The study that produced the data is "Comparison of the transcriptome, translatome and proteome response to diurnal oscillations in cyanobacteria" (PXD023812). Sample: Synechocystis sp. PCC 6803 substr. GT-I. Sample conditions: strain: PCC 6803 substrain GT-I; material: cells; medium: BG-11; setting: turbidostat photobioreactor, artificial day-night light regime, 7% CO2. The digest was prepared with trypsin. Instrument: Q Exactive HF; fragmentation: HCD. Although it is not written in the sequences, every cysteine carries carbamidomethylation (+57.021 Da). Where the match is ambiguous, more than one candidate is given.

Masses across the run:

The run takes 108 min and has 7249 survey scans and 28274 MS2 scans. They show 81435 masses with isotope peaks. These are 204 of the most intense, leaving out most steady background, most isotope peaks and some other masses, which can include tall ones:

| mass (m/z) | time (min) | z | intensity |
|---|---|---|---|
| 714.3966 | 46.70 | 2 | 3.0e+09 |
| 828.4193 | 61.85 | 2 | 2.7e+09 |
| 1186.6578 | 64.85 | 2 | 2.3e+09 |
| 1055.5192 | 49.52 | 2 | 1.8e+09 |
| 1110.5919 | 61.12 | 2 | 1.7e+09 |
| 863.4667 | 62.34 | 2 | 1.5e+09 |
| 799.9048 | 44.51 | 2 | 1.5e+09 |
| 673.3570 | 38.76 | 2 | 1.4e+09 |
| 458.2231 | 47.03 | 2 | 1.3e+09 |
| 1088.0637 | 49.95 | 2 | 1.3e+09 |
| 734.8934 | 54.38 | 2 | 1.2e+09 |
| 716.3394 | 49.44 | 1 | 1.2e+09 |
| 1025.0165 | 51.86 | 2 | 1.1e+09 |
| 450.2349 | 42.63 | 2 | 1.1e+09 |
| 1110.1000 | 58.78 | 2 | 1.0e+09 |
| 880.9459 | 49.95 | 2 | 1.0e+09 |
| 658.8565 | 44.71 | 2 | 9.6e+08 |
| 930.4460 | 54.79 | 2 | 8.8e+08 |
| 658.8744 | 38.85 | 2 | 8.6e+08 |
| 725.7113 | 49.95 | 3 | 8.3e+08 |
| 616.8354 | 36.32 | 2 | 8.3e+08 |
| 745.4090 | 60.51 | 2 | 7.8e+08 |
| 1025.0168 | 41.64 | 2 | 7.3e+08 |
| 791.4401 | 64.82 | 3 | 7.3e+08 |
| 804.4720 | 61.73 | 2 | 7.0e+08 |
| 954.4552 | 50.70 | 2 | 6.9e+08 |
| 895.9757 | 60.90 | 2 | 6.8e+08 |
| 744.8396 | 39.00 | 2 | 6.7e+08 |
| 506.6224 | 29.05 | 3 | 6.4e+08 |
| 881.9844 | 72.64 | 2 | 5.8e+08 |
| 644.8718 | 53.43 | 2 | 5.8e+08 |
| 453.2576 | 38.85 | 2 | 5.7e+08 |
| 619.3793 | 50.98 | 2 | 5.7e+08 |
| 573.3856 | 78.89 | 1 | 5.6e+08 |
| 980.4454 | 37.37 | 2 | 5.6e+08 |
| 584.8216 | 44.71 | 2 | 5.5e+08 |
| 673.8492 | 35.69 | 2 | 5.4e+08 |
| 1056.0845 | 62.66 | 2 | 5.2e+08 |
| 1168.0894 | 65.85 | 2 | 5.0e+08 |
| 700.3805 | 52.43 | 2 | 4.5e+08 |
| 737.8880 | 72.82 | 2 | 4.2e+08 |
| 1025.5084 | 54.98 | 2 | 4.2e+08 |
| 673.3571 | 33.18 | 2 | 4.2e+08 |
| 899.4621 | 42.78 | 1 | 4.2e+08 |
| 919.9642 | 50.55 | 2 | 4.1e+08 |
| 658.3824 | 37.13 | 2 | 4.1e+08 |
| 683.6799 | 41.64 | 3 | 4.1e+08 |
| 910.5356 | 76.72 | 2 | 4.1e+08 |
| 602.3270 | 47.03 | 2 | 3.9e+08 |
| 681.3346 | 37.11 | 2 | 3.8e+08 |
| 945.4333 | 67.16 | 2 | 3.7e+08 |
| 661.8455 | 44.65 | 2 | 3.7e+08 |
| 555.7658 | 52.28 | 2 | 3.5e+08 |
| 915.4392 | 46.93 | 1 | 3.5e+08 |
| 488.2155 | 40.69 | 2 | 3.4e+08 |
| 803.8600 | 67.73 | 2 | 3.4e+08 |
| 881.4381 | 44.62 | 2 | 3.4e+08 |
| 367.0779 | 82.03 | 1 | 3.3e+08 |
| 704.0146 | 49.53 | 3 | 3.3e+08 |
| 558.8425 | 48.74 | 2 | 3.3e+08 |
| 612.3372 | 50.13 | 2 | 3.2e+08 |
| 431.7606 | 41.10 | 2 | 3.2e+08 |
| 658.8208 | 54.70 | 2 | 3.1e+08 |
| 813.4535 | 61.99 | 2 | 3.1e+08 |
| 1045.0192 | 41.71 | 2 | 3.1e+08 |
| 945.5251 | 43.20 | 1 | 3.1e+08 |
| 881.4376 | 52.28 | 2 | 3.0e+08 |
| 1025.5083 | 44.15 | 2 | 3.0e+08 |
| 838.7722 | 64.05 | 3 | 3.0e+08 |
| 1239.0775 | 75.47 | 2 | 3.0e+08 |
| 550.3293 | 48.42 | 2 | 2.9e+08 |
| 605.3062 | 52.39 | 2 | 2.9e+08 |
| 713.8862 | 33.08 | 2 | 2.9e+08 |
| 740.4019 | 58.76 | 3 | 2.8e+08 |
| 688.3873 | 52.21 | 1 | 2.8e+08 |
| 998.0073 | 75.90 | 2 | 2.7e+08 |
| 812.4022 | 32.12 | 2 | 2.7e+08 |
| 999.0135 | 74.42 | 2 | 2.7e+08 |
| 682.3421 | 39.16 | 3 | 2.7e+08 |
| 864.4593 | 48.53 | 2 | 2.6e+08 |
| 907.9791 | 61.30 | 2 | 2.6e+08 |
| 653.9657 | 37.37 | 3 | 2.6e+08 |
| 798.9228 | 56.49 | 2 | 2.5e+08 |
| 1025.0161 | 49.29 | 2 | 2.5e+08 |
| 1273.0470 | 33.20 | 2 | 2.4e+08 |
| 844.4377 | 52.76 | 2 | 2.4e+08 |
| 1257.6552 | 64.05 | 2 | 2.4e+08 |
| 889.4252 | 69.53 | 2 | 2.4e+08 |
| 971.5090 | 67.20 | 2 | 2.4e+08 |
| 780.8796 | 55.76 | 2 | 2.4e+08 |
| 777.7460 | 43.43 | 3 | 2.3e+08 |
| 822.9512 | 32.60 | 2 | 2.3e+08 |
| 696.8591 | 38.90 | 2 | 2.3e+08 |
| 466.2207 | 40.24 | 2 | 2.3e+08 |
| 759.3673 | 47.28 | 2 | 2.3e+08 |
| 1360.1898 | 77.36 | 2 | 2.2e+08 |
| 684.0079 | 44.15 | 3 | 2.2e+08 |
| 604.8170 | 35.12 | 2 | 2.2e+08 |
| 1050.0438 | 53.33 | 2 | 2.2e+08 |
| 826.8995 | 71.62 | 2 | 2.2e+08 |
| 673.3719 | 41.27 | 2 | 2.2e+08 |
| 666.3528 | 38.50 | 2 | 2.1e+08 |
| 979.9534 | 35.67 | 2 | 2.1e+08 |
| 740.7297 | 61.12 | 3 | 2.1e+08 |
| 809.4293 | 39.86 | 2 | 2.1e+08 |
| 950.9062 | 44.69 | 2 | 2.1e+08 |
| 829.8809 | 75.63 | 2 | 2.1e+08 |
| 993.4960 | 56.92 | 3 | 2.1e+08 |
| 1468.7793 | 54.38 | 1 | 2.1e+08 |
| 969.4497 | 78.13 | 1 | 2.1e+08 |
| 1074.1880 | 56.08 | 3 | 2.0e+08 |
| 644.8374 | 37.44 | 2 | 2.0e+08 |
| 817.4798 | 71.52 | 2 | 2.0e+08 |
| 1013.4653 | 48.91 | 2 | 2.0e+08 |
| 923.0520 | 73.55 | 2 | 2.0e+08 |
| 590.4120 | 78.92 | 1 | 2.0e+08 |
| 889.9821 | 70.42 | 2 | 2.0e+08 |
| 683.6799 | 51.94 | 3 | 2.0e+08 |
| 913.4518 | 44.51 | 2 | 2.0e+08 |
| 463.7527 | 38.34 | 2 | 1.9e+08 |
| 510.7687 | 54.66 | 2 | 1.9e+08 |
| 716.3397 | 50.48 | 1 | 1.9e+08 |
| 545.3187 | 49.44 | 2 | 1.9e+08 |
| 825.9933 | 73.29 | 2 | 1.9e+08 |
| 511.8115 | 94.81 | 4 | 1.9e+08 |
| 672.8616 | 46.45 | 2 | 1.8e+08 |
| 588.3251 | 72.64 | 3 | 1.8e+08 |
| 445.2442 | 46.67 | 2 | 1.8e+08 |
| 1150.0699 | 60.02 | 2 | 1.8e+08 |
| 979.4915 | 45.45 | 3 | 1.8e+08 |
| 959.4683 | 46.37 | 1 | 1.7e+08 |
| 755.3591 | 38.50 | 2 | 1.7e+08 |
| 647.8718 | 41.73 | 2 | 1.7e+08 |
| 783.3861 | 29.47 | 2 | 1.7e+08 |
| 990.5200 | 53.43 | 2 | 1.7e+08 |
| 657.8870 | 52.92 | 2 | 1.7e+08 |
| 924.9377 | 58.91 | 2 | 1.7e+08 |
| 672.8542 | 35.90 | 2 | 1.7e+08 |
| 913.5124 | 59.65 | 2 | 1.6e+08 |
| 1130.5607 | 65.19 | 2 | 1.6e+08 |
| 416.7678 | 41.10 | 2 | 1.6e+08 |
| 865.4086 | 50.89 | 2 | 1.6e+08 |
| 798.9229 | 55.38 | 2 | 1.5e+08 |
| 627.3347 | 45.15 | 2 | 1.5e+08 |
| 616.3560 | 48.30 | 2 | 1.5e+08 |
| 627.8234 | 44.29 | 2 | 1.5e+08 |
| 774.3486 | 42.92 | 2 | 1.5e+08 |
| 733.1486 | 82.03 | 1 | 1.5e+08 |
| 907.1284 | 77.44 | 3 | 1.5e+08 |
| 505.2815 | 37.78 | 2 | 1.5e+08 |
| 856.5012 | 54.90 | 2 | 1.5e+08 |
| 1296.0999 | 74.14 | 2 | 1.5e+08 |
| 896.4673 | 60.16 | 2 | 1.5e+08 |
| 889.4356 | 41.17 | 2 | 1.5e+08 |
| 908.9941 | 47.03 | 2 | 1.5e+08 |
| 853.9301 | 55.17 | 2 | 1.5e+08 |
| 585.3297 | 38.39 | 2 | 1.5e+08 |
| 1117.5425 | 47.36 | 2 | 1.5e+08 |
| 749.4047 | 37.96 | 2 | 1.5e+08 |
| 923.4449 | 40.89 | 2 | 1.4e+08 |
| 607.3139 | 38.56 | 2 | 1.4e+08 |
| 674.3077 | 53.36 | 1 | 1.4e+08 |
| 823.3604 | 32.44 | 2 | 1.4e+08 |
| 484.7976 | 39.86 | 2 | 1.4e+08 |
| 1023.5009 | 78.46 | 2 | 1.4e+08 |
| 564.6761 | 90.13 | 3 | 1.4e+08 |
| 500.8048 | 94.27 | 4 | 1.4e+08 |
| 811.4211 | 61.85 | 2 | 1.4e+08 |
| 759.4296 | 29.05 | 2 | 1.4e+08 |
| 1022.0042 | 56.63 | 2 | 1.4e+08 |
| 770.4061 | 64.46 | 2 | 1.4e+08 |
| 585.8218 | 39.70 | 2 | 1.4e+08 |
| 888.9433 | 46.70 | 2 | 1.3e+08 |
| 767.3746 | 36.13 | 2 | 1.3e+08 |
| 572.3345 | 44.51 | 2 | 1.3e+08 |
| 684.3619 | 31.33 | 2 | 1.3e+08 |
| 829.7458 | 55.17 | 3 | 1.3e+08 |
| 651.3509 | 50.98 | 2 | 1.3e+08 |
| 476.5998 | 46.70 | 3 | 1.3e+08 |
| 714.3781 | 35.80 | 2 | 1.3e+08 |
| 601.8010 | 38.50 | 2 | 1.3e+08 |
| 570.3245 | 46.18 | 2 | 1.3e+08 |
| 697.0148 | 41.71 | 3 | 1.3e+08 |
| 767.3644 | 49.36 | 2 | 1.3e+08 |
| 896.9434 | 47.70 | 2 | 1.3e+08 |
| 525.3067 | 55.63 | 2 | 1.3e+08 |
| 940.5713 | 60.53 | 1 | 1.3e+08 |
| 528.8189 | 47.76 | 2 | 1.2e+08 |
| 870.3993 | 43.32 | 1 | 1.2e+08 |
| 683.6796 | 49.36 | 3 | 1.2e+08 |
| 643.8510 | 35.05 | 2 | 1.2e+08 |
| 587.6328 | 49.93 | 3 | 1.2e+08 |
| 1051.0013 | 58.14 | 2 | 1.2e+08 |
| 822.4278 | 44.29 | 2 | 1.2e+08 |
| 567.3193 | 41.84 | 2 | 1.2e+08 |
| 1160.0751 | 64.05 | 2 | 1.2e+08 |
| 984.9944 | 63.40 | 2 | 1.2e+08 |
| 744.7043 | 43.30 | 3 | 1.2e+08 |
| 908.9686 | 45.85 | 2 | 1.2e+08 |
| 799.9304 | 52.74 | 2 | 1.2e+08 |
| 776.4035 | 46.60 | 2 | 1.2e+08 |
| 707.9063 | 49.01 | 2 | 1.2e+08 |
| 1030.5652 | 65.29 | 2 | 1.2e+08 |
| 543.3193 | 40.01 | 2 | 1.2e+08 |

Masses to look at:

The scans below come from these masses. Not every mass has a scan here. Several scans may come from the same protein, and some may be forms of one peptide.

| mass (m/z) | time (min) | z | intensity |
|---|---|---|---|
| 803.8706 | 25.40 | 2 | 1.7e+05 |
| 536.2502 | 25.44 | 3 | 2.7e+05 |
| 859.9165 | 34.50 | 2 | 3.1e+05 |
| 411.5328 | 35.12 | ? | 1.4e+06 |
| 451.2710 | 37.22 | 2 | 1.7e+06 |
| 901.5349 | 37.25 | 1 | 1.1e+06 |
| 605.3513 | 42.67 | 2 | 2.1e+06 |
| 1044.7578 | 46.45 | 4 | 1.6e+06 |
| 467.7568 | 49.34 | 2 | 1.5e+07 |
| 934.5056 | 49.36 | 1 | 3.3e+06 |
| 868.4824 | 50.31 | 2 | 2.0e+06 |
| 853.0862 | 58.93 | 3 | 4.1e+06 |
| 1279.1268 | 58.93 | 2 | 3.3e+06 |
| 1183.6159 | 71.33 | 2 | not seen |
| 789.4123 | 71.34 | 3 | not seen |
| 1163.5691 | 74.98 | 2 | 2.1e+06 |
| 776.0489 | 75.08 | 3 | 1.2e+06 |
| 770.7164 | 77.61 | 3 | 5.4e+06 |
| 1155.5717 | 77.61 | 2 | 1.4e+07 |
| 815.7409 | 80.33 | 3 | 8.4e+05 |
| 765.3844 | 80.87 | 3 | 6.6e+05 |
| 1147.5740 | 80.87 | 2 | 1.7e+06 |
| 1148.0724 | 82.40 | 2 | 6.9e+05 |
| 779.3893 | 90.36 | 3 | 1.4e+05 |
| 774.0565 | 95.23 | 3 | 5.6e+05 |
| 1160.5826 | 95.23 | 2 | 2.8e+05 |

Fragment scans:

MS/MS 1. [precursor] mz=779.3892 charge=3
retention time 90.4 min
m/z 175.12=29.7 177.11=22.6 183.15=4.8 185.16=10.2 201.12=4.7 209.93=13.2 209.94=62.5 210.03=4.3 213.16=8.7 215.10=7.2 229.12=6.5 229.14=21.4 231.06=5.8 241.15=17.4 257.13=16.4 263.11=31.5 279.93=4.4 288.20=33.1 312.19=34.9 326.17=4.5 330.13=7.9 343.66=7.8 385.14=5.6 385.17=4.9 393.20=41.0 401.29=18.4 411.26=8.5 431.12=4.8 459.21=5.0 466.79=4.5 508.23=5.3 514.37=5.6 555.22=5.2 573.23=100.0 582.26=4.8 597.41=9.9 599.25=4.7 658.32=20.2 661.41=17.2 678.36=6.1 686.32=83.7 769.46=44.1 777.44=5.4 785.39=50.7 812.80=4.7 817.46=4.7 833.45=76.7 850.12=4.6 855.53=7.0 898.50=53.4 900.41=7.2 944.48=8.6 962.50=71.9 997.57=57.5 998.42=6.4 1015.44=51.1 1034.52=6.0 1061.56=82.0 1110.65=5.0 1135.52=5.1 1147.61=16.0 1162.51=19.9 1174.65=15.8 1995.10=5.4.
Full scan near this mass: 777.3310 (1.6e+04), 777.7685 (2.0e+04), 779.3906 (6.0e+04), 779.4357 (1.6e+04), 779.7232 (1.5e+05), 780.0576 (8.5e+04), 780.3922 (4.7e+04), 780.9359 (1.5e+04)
Assignment: (+26)-VMSNDLVDDFIVEGDM(ox)LILR [0.80]
Protein: Transcription regulator LexA (lexA, P73722), if the peptide is right
Peak identities:
175.12 y(1)
288.20 y(2)
401.29 y(3)
514.37 y(4)
661.41 y(5)
833.45 y(7)
962.50 y(8)
1061.56 y(9)
1174.65 y(10)
257.13 b(2)
573.23 b(5)
686.32 b(6)
785.39 b(7)
900.41 b(8)
1015.44 b(9)
1162.51 b(10)
597.41 y(5)-CH4SO
769.46 y(7)-CH4SO
898.50 y(8)-CH4SO
944.48 y(8)-H2O
997.57 y(9)-CH4SO
1110.65 y(10)-CH4SO
555.22 b(5)-H2O
229.14 a(2)
658.32 a(6)
185.16 LV-CO internal
201.12 DL-CO internal
213.16 LV internal
215.10 VD internal
229.12 DL internal
231.06 DD internal
330.13 VDD internal

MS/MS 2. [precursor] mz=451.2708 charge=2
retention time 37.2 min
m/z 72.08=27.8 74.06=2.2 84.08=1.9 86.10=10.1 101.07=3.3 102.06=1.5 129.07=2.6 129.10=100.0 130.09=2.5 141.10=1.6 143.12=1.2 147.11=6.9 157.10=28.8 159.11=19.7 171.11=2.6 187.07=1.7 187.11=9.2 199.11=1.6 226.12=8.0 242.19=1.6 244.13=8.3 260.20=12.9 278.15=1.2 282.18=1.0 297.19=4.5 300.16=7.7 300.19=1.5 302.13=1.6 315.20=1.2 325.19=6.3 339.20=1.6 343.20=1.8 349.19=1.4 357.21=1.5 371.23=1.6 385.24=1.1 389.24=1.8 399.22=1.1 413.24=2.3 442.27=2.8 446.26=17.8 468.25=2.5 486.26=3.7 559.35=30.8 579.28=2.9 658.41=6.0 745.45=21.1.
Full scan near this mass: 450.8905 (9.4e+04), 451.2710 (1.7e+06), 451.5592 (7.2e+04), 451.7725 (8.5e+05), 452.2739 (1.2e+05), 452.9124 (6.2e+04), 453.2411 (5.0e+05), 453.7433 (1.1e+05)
Assignment: GVSVIGELK [0.99]
Protein: Transcription regulator LexA (lexA, P73722)
Peak identities:
147.11 y(1)
260.20 y(2)
389.24 y(3)
446.26 y(4)
559.35 y(5)
658.41 y(6)
745.45 y(7)
157.10 b(2)
244.13 b(3)
343.20 b(4)
130.09 y(1)-NH3
242.19 y(2)-H2O
371.23 y(3)-H2O
226.12 b(3)-H2O
325.19 b(4)-H2O
129.10 a(2)
315.20 a(4)
442.27 precursor-H2O 2+
143.12 IG-CO internal
159.11 VS-CO internal
171.11 IG internal
187.07 GE internal
187.11 VS internal
282.18 SVI-H2O internal
300.16 IGE internal
300.19 SVI internal
357.21 SVIG internal
399.22 VIGE internal
413.24 IGEL internal
72.08 V immonium
84.08 K-NH3 immonium
86.10 L/I immonium
102.06 E immonium

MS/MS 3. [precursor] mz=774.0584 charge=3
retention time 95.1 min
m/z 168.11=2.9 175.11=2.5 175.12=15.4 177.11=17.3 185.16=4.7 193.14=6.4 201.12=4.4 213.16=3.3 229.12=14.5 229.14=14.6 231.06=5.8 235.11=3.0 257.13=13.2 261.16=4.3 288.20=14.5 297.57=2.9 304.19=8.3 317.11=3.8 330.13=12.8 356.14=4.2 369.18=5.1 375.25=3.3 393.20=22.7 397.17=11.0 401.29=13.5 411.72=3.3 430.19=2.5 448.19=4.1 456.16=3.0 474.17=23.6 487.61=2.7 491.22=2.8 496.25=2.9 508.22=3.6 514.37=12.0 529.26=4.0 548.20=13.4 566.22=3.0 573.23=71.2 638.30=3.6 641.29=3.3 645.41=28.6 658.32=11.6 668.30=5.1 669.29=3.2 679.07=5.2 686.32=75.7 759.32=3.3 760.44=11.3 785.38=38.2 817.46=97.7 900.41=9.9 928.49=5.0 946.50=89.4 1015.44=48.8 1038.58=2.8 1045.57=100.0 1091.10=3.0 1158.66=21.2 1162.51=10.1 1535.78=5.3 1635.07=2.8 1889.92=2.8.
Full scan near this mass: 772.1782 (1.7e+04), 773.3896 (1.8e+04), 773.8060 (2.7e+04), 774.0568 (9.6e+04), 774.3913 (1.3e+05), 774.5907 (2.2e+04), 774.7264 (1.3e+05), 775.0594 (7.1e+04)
Assignment: (+26)-VMSNDLVDDFIVEGDMLILR [0.85]
Protein: Transcription regulator LexA (lexA, P73722)
Peak identities:
175.12 y(1)
288.20 y(2)
401.29 y(3)
514.37 y(4)
645.41 y(5)
760.44 y(6)
817.46 y(7)
946.50 y(8)
1045.57 y(9)
1158.66 y(10)
1535.78 y(13)
257.13 b(2)
573.23 b(5)
686.32 b(6)
785.38 b(7)
900.41 b(8)
1015.44 b(9)
1162.51 b(10)
928.49 y(8)-H2O
668.30 b(6)-H2O
669.29 b(6)-NH3
229.14 a(2)
658.32 a(6)
185.16 LV-CO internal
201.12 DL-CO internal
213.16 LV internal
229.12 DL internal
231.06 DD internal
261.16 FI internal
317.11 SND internal
330.13 VDD internal
430.19 SNDL internal
491.22 DDFI internal

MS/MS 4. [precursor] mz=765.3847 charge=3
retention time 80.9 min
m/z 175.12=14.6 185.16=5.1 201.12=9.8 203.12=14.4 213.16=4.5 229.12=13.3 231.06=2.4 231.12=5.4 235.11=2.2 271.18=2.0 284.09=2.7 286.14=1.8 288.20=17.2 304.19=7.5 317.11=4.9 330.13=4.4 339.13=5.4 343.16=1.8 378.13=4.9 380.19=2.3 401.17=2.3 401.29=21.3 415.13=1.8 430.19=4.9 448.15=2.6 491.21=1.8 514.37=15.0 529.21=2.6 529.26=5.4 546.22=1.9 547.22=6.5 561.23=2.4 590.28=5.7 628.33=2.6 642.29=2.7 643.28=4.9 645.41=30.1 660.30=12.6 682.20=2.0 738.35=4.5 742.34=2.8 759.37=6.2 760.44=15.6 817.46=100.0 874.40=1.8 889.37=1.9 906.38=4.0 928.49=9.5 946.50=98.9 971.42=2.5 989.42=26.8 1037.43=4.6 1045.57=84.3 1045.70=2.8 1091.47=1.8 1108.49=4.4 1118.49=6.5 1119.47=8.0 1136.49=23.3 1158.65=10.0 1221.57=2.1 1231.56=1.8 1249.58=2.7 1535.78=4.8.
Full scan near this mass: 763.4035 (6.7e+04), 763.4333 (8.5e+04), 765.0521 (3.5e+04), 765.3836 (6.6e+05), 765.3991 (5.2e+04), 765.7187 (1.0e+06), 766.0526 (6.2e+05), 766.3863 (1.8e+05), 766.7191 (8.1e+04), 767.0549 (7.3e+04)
Relative to scan 3, this peptide measures about 26.02 Da lighter. Shared peaks include scan 3's y(4), y(5), y(6), y(7), y(8), y(9), y(10) and y(13). Shifted by that mass: that scan's b(2) to 231.12, b(5) to 547.22, b(6) to 660.30, b(7) to 759.37, b(8) to 874.40.
Assignment: VMSNDLVDDFIVEGDMLILR [0.99]
Protein: Transcription regulator LexA (lexA, P73722)
Peak identities:
175.12 y(1)
288.20 y(2)
401.29 y(3)
514.37 y(4)
645.41 y(5)
760.44 y(6)
817.46 y(7)
946.50 y(8)
1045.57 y(9)
1158.65 y(10)
1535.78 y(13)
231.12 b(2)
547.22 b(5)
660.30 b(6)
759.37 b(7)
874.40 b(8)
989.42 b(9)
1136.49 b(10)
1249.58 b(11)
271.18 y(2)-NH3
928.49 y(8)-H2O
642.29 b(6)-H2O
643.28 b(6)-NH3
742.34 b(7)-NH3
971.42 b(9)-H2O
1118.49 b(10)-H2O
1119.47 b(10)-NH3
1231.56 b(11)-H2O
203.12 a(2)
1108.49 a(10)
185.16 LV-CO internal
201.12 DL-CO internal
213.16 LV internal
229.12 DL internal
231.06 DD internal
286.14 VEG internal
317.11 SND internal
330.13 VDD internal
343.16 NDL internal
378.13 DDF internal
401.17 VEGD internal
430.19 SNDL internal
448.15 MSND internal
491.21 DDFI internal

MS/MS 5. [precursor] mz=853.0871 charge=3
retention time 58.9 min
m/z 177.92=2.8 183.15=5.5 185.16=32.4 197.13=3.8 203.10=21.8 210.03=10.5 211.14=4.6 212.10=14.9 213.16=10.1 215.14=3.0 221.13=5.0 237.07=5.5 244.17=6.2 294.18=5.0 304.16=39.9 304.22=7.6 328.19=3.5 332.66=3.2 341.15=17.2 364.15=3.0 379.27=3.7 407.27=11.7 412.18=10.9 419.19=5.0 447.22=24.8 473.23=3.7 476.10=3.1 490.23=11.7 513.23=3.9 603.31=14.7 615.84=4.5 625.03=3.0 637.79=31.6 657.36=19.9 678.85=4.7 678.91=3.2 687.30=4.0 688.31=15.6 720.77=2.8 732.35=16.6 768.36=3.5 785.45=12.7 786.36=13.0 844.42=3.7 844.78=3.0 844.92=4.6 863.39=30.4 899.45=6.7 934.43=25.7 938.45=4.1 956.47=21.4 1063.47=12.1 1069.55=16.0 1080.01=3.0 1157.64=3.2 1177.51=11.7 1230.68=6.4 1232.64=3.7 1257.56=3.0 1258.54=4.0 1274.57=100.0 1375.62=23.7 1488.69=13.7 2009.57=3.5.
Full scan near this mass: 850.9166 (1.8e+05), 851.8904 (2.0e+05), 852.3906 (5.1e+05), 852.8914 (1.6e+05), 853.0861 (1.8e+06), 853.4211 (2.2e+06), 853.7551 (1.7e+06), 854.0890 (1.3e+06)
Assignment: VIDSDGAQLGIITPNEAMEIADER [0.99]
Protein: Translation initiation factor IF-3 (infC, P72874)
Peak identities:
304.16 y(2)
419.19 y(3)
490.23 y(4)
603.31 y(5)
732.35 y(6)
863.39 y(7)
934.43 y(8)
1063.47 y(9)
1177.51 y(10)
1274.57 y(11)
637.79 y(11) 2+
1375.62 y(12)
688.31 y(12) 2+
1488.69 y(13)
213.16 b(2)
328.19 b(3)
786.36 b(8)
899.45 b(9)
956.47 b(10)
1069.55 b(11)
768.36 b(8)-H2O
938.45 b(10)-H2O
185.16 a(2)
197.13 IT-H2O internal
212.10 PN internal
215.14 IT internal
341.15 PNE internal
412.18 PNEA internal

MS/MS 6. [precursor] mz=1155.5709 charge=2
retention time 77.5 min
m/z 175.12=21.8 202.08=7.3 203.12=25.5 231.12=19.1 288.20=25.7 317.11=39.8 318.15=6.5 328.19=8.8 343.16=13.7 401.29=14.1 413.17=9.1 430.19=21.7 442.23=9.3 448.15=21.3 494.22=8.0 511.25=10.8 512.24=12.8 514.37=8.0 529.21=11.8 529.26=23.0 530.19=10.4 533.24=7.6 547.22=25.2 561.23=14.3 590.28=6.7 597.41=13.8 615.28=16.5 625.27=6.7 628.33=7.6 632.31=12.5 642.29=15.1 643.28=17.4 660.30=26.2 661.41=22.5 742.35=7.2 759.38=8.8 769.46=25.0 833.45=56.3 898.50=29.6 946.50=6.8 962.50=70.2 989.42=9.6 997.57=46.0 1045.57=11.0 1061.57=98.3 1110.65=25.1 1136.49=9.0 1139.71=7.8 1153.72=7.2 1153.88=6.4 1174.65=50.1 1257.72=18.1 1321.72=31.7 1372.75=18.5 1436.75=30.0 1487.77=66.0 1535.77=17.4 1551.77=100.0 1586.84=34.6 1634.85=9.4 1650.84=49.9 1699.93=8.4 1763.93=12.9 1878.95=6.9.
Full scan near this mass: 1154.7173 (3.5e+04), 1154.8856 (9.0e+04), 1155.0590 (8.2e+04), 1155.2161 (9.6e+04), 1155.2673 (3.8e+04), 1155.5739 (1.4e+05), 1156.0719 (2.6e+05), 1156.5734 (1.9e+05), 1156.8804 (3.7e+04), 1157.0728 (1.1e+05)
Against scan 4, this peptide measures about 15.99 Da heavier. Recurring here: that scan's b(6), b(7), b(9), b(10), y(1), y(2), y(3) and y(4). Moved by the same mass: scan 4's y(5) to 661.41, y(7) to 833.45, y(8) to 962.50, y(9) to 1061.57, y(10) to 1174.65.
Assignment: VMSNDLVDDFIVEGDM(ox)LILR [0.99]
Protein: Transcription regulator LexA (lexA, P73722)
Peak identities:
175.12 y(1)
288.20 y(2)
401.29 y(3)
514.37 y(4)
661.41 y(5)
833.45 y(7)
962.50 y(8)
1061.57 y(9)
1174.65 y(10)
1321.72 y(11)
1436.75 y(12)
1551.77 y(13)
1650.84 y(14)
1763.93 y(15)
1878.95 y(16)
231.12 b(2)
318.15 b(3)
547.22 b(5)
660.30 b(6)
759.38 b(7)
989.42 b(9)
1136.49 b(10)
597.41 y(5)-CH4SO
769.46 y(7)-CH4SO
898.50 y(8)-CH4SO
997.57 y(9)-CH4SO
1110.65 y(10)-CH4SO
1257.72 y(11)-CH4SO
1372.75 y(12)-CH4SO
1487.77 y(13)-CH4SO
1586.84 y(14)-CH4SO
1699.93 y(15)-CH4SO
529.21 b(5)-H2O
530.19 b(5)-NH3
642.29 b(6)-H2O
643.28 b(6)-NH3
742.35 b(7)-NH3
203.12 a(2)
632.31 a(6)
202.08 SN internal
317.11 SND internal
328.19 DLV internal
343.16 NDL internal
430.19 SNDL internal
442.23 NDLV internal
448.15 MSND internal

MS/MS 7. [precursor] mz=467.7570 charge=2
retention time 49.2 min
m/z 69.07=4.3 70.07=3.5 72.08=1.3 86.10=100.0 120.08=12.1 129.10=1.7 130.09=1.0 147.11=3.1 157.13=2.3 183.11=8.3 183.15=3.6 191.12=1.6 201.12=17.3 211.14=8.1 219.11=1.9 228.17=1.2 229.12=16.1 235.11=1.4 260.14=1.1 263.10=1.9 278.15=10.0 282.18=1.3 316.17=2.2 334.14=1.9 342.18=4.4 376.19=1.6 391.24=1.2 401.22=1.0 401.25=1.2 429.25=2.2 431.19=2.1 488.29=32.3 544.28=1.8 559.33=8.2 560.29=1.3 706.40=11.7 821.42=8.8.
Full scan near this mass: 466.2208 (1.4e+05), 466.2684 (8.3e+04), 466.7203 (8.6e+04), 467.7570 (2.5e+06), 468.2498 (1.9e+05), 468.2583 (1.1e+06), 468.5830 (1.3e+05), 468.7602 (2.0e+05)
Assignment: IDFAPLMK [0.99]
Protein: Transcription regulator LexA (lexA, P73722)
Peak identities:
147.11 y(1)
278.15 y(2)
391.24 y(3)
488.29 y(4)
559.33 y(5)
706.40 y(6)
821.42 y(7)
229.12 b(2)
376.19 b(3)
544.28 b(5)
129.10 y(1)-H2O
130.09 y(1)-NH3
260.14 y(2)-H2O
201.12 a(2)
183.15 PL-CO internal
191.12 FA-CO internal
211.14 PL internal
219.11 FA internal
235.11 DF-CO internal
263.10 DF internal
282.18 APL internal
316.17 FAP internal
334.14 DFA internal
342.18 PLM internal
429.25 FAPL internal
431.19 DFAP internal
70.07 P immonium
86.10 L/I immonium
120.08 F immonium

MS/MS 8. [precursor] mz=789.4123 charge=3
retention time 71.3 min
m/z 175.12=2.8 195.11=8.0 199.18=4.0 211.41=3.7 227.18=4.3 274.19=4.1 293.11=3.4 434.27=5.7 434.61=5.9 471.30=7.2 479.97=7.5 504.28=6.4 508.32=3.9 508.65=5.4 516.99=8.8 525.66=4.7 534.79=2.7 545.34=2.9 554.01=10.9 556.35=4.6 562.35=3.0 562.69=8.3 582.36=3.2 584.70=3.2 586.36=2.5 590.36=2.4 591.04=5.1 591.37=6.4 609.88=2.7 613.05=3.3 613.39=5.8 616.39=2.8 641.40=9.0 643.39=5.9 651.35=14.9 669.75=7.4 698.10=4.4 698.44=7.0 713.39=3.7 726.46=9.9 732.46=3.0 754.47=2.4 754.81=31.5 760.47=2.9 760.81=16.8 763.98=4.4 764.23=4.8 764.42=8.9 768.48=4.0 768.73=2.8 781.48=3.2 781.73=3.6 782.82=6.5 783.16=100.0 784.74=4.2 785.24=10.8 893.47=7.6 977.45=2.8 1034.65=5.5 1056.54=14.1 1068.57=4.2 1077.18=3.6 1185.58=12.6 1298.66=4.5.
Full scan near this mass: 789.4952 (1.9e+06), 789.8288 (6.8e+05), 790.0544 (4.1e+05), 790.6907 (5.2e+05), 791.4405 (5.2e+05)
Assignment: ILTAQADLNQLEYEIFTEVR [0.99]
Protein: DNA mismatch repair protein MutS (mutS, P73769)
Peak identities:
175.12 y(1)
274.19 y(2)
504.28 y(4)
651.35 y(5)
893.47 y(7)
1056.54 y(8)
1185.58 y(9)
1298.66 y(10)
227.18 b(2)
713.39 b(7)
1068.57 b(10)
199.18 a(2)

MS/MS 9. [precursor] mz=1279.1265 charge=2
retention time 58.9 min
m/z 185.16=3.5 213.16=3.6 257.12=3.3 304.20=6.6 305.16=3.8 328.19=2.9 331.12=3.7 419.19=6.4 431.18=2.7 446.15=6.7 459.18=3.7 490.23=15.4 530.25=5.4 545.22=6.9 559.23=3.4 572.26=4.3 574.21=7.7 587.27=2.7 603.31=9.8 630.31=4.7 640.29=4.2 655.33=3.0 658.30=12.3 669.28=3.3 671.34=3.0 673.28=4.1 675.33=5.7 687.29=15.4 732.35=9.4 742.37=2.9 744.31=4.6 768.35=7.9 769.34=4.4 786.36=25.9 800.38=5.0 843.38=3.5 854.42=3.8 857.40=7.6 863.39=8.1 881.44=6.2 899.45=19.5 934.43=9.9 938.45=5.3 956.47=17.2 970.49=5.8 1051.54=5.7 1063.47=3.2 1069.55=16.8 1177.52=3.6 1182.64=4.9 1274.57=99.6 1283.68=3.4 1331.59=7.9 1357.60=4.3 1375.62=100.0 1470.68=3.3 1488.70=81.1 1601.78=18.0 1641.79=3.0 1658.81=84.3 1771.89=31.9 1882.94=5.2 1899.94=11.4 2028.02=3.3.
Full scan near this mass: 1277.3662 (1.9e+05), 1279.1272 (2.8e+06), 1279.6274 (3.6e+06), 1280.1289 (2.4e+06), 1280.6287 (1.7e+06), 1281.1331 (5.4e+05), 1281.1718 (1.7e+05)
Same neutral mass as scan 5, in a different charge state and at about the same time. Shared peaks include that scan's y(6), y(7), y(8), y(9), y(10), y(11), y(12) and y(13).
Assignment: VIDSDGAQLGIITPNEAMEIADER [0.99]
Protein: Translation initiation factor IF-3 (infC, P72874)
Peak identities:
419.19 y(3)
490.23 y(4)
603.31 y(5)
732.35 y(6)
863.39 y(7)
934.43 y(8)
1063.47 y(9)
1177.52 y(10)
1274.57 y(11)
1375.62 y(12)
1488.70 y(13)
1601.78 y(14)
1658.81 y(15)
1771.89 y(16)
1899.94 y(17)
2028.02 y(19)
213.16 b(2)
328.19 b(3)
530.25 b(5)
587.27 b(6)
658.30 b(7)
786.36 b(8)
899.45 b(9)
956.47 b(10)
1069.55 b(11)
1182.64 b(12)
1283.68 b(13)
1357.60 y(12)-H2O
1470.68 y(13)-H2O
1641.79 y(15)-NH3
1882.94 y(17)-NH3
640.29 b(7)-H2O
768.35 b(8)-H2O
769.34 b(8)-NH3
881.44 b(9)-H2O
938.45 b(10)-H2O
1051.54 b(11)-H2O
185.16 a(2)
630.31 a(7)
257.12 GAQ internal
331.12 SDGA internal
431.18 IDSD internal

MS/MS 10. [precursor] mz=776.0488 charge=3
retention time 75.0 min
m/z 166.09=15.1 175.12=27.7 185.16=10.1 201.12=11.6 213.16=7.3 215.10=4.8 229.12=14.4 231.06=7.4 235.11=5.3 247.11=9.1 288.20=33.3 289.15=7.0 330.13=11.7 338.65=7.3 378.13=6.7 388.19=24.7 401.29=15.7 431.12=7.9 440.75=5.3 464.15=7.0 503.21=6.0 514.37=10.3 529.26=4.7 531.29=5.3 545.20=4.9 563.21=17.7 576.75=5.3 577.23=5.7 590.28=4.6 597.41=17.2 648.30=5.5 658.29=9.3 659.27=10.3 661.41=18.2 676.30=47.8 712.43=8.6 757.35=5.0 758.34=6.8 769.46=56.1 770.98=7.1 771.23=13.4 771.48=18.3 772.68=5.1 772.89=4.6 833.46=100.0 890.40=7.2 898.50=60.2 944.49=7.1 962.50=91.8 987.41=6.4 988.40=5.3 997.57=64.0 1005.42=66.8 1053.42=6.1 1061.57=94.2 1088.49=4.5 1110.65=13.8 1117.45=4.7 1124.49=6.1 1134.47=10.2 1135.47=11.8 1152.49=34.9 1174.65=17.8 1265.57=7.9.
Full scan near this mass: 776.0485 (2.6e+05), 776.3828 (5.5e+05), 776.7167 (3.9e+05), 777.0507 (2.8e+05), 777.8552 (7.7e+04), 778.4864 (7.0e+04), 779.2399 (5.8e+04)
Relative to scan 6, this peptide measures about 16.00 Da heavier. Shared peaks include scan 6's y(2), y(3), y(4), y(5), y(7), y(8), y(9) and y(10). Shifted by that mass: that scan's b(2) to 247.11, b(5) to 563.21, b(6) to 676.30, b(9) to 1005.42, b(10) to 1152.49.
Assignment: VM(ox)SNDLVDDFIVEGDM(ox)LILR [0.99]
Protein: Transcription regulator LexA (lexA, P73722)
Peak identities:
175.12 y(1)
288.20 y(2)
401.29 y(3)
514.37 y(4)
661.41 y(5)
833.46 y(7)
962.50 y(8)
1061.57 y(9)
531.29 y(9) 2+
1174.65 y(10)
247.11 b(2)
563.21 b(5)
676.30 b(6)
890.40 b(8)
1005.42 b(9)
1152.49 b(10)
1265.57 b(11)
597.41 y(5)-CH4SO
712.43 y(6)-CH4SO
769.46 y(7)-CH4SO
898.50 y(8)-CH4SO
944.49 y(8)-H2O
997.57 y(9)-CH4SO
1110.65 y(10)-CH4SO
545.20 b(5)-H2O
658.29 b(6)-H2O
659.27 b(6)-NH3
757.35 b(7)-H2O
758.34 b(7)-NH3
987.41 b(9)-H2O
988.40 b(9)-NH3
1088.49 b(10)-CH4SO
1134.47 b(10)-H2O
1135.47 b(10)-NH3
648.30 a(6)
1124.49 a(10)
185.16 LV-CO internal
201.12 DL-CO internal
213.16 LV internal
215.10 VD internal
229.12 DL internal
231.06 DD internal
330.13 VDD internal
378.13 DDF internal
464.15 M(ox)SND internal

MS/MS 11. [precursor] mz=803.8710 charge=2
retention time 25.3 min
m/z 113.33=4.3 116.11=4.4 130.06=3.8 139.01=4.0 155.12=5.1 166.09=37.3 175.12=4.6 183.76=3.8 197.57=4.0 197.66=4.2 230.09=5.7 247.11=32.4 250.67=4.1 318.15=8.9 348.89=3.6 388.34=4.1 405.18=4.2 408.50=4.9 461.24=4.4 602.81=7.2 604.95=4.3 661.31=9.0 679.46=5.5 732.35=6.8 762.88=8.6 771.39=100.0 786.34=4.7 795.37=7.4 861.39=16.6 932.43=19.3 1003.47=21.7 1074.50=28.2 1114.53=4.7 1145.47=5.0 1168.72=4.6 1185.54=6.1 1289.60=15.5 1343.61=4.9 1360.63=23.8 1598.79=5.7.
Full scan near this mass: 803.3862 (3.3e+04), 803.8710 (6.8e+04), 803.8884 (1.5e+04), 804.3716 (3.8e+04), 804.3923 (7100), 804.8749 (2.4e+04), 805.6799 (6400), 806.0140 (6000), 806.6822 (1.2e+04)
Assignment: VM(ox)ASQAAAEAAEDQAK [0.99]
Protein: DNA mismatch repair protein MutS (mutS, P73769)
Peak identities:
461.24 y(4)
661.31 y(6)
732.35 y(7)
861.39 y(8)
932.43 y(9)
1003.47 y(10)
1074.50 y(11)
1289.60 y(13)
1360.63 y(14)
247.11 b(2)
318.15 b(3)
405.18 b(4)
1185.54 y(12)-NH3
1343.61 y(14)-NH3

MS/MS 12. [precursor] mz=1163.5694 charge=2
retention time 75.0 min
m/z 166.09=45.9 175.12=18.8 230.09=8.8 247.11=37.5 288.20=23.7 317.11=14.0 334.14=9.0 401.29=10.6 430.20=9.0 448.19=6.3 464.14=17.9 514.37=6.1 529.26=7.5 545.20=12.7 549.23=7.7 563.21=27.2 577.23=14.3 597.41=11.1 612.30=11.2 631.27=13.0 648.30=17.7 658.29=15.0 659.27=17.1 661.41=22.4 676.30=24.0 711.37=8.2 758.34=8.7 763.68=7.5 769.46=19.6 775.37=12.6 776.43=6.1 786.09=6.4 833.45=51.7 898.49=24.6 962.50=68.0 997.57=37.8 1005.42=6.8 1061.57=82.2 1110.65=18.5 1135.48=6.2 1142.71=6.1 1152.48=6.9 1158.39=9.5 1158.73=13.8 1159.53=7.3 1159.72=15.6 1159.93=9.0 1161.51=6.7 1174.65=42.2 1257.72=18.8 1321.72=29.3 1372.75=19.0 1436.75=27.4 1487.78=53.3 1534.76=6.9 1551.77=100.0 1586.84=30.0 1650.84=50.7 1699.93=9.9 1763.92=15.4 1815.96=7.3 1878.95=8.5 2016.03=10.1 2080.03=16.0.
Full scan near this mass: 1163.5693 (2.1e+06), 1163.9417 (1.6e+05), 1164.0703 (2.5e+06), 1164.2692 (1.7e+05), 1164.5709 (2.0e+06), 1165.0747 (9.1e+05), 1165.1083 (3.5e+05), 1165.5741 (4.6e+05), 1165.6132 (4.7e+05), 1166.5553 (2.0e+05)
Same neutral mass as scan 10, in a different charge state and at about the same time. Shared peaks include scan 10's y(2), y(3), y(4), y(5), y(7), y(8), y(9) and y(10).
Assignment: VM(ox)SNDLVDDFIVEGDM(ox)LILR [0.99]
Protein: Transcription regulator LexA (lexA, P73722)
Peak identities:
175.12 y(1)
288.20 y(2)
401.29 y(3)
514.37 y(4)
661.41 y(5)
776.43 y(6)
833.45 y(7)
962.50 y(8)
1061.57 y(9)
1174.65 y(10)
1321.72 y(11)
1436.75 y(12)
1551.77 y(13)
1650.84 y(14)
1763.92 y(15)
1878.95 y(16)
2080.03 y(18)
247.11 b(2)
334.14 b(3)
448.19 b(4)
563.21 b(5)
676.30 b(6)
775.37 b(7)
1005.42 b(9)
1152.48 b(10)
597.41 y(5)-CH4SO
769.46 y(7)-CH4SO
898.49 y(8)-CH4SO
997.57 y(9)-CH4SO
1110.65 y(10)-CH4SO
1257.72 y(11)-CH4SO
1372.75 y(12)-CH4SO
1487.78 y(13)-CH4SO
1534.76 y(13)-NH3
1586.84 y(14)-CH4SO
1699.93 y(15)-CH4SO
2016.03 y(18)-CH4SO
545.20 b(5)-H2O
612.30 b(6)-CH4SO
658.29 b(6)-H2O
659.27 b(6)-NH3
711.37 b(7)-CH4SO
758.34 b(7)-NH3
648.30 a(6)
317.11 SND internal
464.14 M(ox)SND internal

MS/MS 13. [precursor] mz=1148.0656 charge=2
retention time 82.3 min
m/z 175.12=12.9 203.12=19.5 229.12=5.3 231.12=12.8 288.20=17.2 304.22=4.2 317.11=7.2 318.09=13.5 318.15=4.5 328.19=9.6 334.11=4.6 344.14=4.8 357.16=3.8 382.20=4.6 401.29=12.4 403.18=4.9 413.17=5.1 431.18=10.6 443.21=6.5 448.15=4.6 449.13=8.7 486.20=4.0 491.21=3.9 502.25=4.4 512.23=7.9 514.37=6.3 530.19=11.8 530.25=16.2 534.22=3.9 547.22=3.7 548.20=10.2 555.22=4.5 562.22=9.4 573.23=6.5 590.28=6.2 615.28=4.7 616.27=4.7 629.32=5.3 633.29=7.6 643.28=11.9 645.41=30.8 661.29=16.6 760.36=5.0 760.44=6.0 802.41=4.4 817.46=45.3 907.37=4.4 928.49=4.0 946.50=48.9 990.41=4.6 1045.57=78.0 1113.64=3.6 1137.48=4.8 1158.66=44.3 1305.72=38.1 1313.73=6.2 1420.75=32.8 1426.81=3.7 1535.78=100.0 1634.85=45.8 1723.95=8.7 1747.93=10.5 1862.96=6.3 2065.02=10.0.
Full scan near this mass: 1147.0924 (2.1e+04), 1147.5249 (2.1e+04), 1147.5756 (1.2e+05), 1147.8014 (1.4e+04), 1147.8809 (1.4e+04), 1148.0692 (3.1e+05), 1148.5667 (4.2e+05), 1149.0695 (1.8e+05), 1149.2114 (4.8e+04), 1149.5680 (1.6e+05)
Compared with scan 4, this peptide measures about 0.98 Da heavier. Shared peaks include that scan's y(4), y(5), y(6), y(7), y(8), y(9), y(10) and y(13). Shifted by that mass: that scan's b(5) to 548.20, b(6) to 661.29, b(7) to 760.36, b(9) to 990.41, b(10) to 1137.48.
Assignment: VMSN(deam)DLVDDFIVEGDMLILR [0.99]
Protein: Transcription regulator LexA (lexA, P73722)
Peak identities:
175.12 y(1)
288.20 y(2)
401.29 y(3)
514.37 y(4)
645.41 y(5)
760.44 y(6)
817.46 y(7)
946.50 y(8)
1045.57 y(9)
1158.66 y(10)
1305.72 y(11)
1420.75 y(12)
1535.78 y(13)
1634.85 y(14)
1747.93 y(15)
1862.96 y(16)
2065.02 y(18)
231.12 b(2)
318.15 b(3)
548.20 b(5)
661.29 b(6)
760.36 b(7)
990.41 b(9)
1137.48 b(10)
928.49 y(8)-H2O
530.19 b(5)-H2O
643.28 b(6)-H2O
203.12 a(2)
633.29 a(6)
229.12 DL internal
318.09 SN(deam)D internal
328.19 DLV internal
334.11 MSN(deam) internal
344.14 N(deam)DL internal
431.18 SN(deam)DL internal
443.21 N(deam)DLV internal
449.13 MSN(deam)D internal
491.21 DDFI internal

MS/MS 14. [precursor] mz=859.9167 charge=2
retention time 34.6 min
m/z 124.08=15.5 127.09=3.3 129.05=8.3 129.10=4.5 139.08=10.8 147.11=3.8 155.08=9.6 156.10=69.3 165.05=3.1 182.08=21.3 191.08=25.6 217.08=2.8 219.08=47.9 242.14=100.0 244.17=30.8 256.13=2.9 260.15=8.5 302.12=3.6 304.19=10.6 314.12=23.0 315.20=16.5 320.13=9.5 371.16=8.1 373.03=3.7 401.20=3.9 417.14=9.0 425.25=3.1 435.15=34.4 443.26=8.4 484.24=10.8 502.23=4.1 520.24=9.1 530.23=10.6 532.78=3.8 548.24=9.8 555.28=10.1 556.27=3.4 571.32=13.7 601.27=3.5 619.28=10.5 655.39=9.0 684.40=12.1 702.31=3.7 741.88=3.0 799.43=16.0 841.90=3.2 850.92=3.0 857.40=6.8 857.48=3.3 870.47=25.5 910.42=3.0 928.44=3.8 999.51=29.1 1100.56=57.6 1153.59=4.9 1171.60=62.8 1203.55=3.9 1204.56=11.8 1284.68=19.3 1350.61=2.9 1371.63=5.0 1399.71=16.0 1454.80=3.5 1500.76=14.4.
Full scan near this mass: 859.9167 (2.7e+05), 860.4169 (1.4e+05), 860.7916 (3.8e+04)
Assignment: M(ox)ATDLATEADIQQAPK [0.99]
Protein: Translation initiation factor IF-3 (infC, P72874)
Peak identities:
147.11 y(1)
244.17 y(2)
315.20 y(3)
443.26 y(4)
571.32 y(5)
684.40 y(6)
799.43 y(7)
870.47 y(8)
999.51 y(9)
1100.56 y(10)
1171.60 y(11)
1284.68 y(12)
1399.71 y(13)
1500.76 y(14)
219.08 b(2)
320.13 b(3)
435.15 b(4)
548.24 b(5)
619.28 b(6)
129.10 y(1)-H2O
425.25 y(4)-H2O
1153.59 y(11)-H2O
741.88 y(14)-H2O 2+
155.08 b(2)-CH4SO
256.13 b(3)-CH4SO
302.12 b(3)-H2O
371.16 b(4)-CH4SO
417.14 b(4)-H2O
484.24 b(5)-CH4SO
530.23 b(5)-H2O
555.28 b(6)-CH4SO
601.27 b(6)-H2O
702.31 b(7)-H2O
191.08 a(2)
520.24 a(5)
850.92 precursor-H2O 2+
217.08 TD internal
401.20 ATDL internal

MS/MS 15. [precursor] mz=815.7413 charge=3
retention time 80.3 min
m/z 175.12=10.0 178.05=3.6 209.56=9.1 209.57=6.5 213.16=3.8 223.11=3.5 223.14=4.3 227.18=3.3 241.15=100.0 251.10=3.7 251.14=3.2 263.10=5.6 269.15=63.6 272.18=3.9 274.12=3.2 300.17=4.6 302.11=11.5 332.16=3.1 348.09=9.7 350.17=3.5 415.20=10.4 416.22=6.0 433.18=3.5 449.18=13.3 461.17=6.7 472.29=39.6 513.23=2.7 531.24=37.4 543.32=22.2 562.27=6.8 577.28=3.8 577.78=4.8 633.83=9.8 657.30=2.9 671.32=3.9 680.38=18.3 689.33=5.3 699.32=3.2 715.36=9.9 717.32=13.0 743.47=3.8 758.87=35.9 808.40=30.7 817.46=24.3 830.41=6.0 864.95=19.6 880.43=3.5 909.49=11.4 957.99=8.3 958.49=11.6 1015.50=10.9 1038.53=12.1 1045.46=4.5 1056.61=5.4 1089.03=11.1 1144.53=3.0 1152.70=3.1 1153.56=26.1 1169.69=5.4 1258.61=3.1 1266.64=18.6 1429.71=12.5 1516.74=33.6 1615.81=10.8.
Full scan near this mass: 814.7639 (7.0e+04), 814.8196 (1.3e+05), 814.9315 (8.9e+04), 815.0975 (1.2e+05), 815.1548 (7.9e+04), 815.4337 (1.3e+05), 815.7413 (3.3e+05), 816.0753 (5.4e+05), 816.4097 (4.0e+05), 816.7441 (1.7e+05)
Assignment: (+26)-ELFDWLVSYIDETQHAPSIR [0.90]
Protein: Transcription regulator LexA (lexA, P73722)
Peak identities:
175.12 y(1)
472.29 y(4)
543.32 y(5)
680.38 y(6)
909.49 y(8)
1038.53 y(9)
1153.56 y(10)
577.28 y(10) 2+
1266.64 y(11)
633.83 y(11) 2+
1429.71 y(12)
715.36 y(12) 2+
1516.74 y(13)
758.87 y(13) 2+
1615.81 y(14)
808.40 y(14) 2+
864.95 y(15) 2+
957.99 y(16) 2+
1015.50 y(17) 2+
1089.03 y(18) 2+
269.15 b(2)
416.22 b(3)
531.24 b(4)
717.32 b(5)
830.41 b(6)
251.14 b(2)-H2O
513.23 b(4)-H2O
699.32 b(5)-H2O
241.15 a(2)
689.33 a(5)
213.16 LV internal
223.11 SY-CO internal
251.10 SY internal
263.10 FD internal
272.18 WL-CO internal
274.12 DW-CO internal
300.17 WL internal
302.11 DW internal
332.16 VSY-H2O internal
350.17 VSY internal
415.20 DWL internal
449.18 FDW internal
562.27 LFDW internal
577.78 y(10) 2+ 13C
958.49 y(16) 2+ 13C

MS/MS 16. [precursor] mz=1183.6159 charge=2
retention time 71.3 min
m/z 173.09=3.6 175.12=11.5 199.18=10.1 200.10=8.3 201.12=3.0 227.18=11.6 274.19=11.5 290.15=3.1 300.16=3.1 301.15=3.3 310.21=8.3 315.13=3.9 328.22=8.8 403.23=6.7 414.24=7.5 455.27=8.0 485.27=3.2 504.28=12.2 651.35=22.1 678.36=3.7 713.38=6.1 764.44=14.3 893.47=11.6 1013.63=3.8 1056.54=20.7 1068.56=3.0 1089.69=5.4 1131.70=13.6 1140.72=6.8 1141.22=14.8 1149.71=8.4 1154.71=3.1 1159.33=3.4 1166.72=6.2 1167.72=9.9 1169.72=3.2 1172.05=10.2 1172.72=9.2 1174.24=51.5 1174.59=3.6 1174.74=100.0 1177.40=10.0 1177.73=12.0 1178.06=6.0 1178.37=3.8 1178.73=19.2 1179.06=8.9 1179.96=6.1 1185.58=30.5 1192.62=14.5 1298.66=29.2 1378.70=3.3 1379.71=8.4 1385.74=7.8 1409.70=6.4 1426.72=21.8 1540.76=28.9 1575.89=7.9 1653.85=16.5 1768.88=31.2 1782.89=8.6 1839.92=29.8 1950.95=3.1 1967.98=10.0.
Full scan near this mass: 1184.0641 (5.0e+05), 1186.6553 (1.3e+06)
Same neutral mass as scan 8, at another charge and at about the same time. Recurring here: that scan's y(1), y(2), y(4), y(5), y(7), y(8), y(9) and y(10).
Assignment: ILTAQADLNQLEYEIFTEVR [0.99]
Protein: DNA mismatch repair protein MutS (mutS, P73769)
Peak identities:
175.12 y(1)
274.19 y(2)
403.23 y(3)
504.28 y(4)
651.35 y(5)
764.44 y(6)
893.47 y(7)
1056.54 y(8)
1185.58 y(9)
1298.66 y(10)
1426.72 y(11)
1540.76 y(12)
1653.85 y(13)
1768.88 y(14)
1839.92 y(15)
1967.98 y(16)
227.18 b(2)
328.22 b(3)
713.38 b(7)
1068.56 b(10)
1409.70 y(11)-NH3
1950.95 y(16)-NH3
310.21 b(3)-H2O
199.18 a(2)
173.09 TA internal
200.10 AQ internal
300.16 ADL internal
301.15 TAQ internal
315.13 QAD internal
414.24 LTAQ internal

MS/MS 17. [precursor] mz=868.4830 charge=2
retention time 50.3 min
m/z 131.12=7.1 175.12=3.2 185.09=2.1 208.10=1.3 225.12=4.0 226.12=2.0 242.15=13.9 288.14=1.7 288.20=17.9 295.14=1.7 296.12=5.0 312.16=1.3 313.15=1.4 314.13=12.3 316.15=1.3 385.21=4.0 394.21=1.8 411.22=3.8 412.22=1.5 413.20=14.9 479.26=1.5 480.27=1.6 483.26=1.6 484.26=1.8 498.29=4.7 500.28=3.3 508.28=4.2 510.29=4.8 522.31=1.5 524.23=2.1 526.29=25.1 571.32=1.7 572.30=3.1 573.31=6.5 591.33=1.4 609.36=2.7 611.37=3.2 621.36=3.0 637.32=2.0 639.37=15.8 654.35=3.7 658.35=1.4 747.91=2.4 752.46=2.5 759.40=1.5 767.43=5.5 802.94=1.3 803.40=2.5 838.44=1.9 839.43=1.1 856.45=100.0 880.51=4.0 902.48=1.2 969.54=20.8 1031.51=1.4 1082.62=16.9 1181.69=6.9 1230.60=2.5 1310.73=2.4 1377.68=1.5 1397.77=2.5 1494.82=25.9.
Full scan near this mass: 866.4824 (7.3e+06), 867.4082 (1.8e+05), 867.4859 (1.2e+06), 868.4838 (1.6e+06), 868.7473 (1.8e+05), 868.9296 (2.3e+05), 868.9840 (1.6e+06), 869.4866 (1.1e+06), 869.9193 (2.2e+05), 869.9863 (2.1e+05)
Assignment: LQPSEVLIPTSAPDIR [0.99]
Protein: DNA mismatch repair protein MutS (mutS, P73769)
Peak identities:
175.12 y(1)
288.20 y(2)
500.28 y(4)
571.32 y(5)
658.35 y(6)
759.40 y(7)
856.45 y(8)
969.54 y(9)
1082.62 y(10)
1181.69 y(11)
1310.73 y(12)
1397.77 y(13)
1494.82 y(14)
747.91 y(14) 2+
242.15 b(2)
654.35 b(6)
767.43 b(7)
880.51 b(8)
483.26 y(4)-NH3
838.44 y(8)-H2O
839.43 y(8)-NH3
802.94 y(15)-H2O 2+
225.12 b(2)-NH3
637.32 b(6)-NH3
185.09 PS internal
226.12 QP internal
295.14 QPS-H2O internal
296.12 PSE-H2O internal
313.15 QPS internal
314.13 PSE internal
316.15 SEV internal
413.20 PSEV internal
526.29 PSEVL internal
639.37 PSEVLI internal
Likely co-fragmented peptide: VMGAFAQEVGWVQEGK (2+, m/z 868.43): b(3) 288.14, y(7) 803.40, y(8) 902.48, y(9) 1031.51, y(11) 1230.60, y(12) 1377.68

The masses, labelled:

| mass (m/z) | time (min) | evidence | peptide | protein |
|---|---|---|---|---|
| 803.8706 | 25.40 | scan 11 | VM(ox)ASQAAAEAAEDQAK | mutS |
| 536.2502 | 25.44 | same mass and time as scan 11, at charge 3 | VM(ox)ASQAAAEAAEDQAK | mutS |
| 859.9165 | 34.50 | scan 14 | M(ox)ATDLATEADIQQAPK | infC |
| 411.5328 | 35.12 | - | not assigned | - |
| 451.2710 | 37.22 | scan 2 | GVSVIGELK | lexA |
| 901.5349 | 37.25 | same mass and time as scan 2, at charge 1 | GVSVIGELK | lexA |
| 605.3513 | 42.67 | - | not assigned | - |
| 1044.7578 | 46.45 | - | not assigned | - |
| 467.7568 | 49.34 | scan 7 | IDFAPLMK | lexA |
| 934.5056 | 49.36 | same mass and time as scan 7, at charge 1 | IDFAPLMK | lexA |
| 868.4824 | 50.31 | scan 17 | LQPSEVLIPTSAPDIR | mutS |
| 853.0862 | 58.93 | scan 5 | VIDSDGAQLGIITPNEAMEIADER | infC |
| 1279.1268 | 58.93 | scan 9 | VIDSDGAQLGIITPNEAMEIADER | infC |
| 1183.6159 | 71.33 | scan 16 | ILTAQADLNQLEYEIFTEVR | mutS |
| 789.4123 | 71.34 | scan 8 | ILTAQADLNQLEYEIFTEVR | mutS |
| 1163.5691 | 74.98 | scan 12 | VM(ox)SNDLVDDFIVEGDM(ox)LILR | lexA |
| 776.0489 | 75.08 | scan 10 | VM(ox)SNDLVDDFIVEGDM(ox)LILR | lexA |
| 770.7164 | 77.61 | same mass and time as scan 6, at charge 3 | VMSNDLVDDFIVEGDM(ox)LILR | lexA |
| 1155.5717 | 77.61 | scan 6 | VMSNDLVDDFIVEGDM(ox)LILR | lexA |
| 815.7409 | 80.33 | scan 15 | (+26)-ELFDWLVSYIDETQHAPSIR | lexA |
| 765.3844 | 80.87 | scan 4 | VMSNDLVDDFIVEGDMLILR | lexA |
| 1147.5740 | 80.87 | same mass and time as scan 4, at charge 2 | VMSNDLVDDFIVEGDMLILR | lexA |
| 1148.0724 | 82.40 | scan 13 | VMSN(deam)DLVDDFIVEGDMLILR | lexA |
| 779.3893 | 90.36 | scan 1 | (+26)-VMSNDLVDDFIVEGDM(ox)LILR (uncertain) | lexA, if the peptide is right |
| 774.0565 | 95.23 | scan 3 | (+26)-VMSNDLVDDFIVEGDMLILR | lexA |
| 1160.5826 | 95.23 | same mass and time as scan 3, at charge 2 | (+26)-VMSNDLVDDFIVEGDMLILR | lexA |

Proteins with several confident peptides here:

- Scans 2, 3, 4, 6, 7, 10, 12, 13 and 15: 4 peptides of Transcription regulator LexA (lexA, P73722). These scans cover residues 10-29, 75-83, 98-105 and 114-133 of its 203 residues. Scan 1 may belong here too.
- Scans 5, 9 and 14: 2 peptides of Translation initiation factor IF-3 (infC, P72874). These scans cover residues 25-48 and 147-162 of its 177 residues.
- Scans 8, 11, 16 and 17: 3 peptides of DNA mismatch repair protein MutS (mutS, P73769). These scans cover residues 192-207, 550-569 and 856-871 of its 878 residues.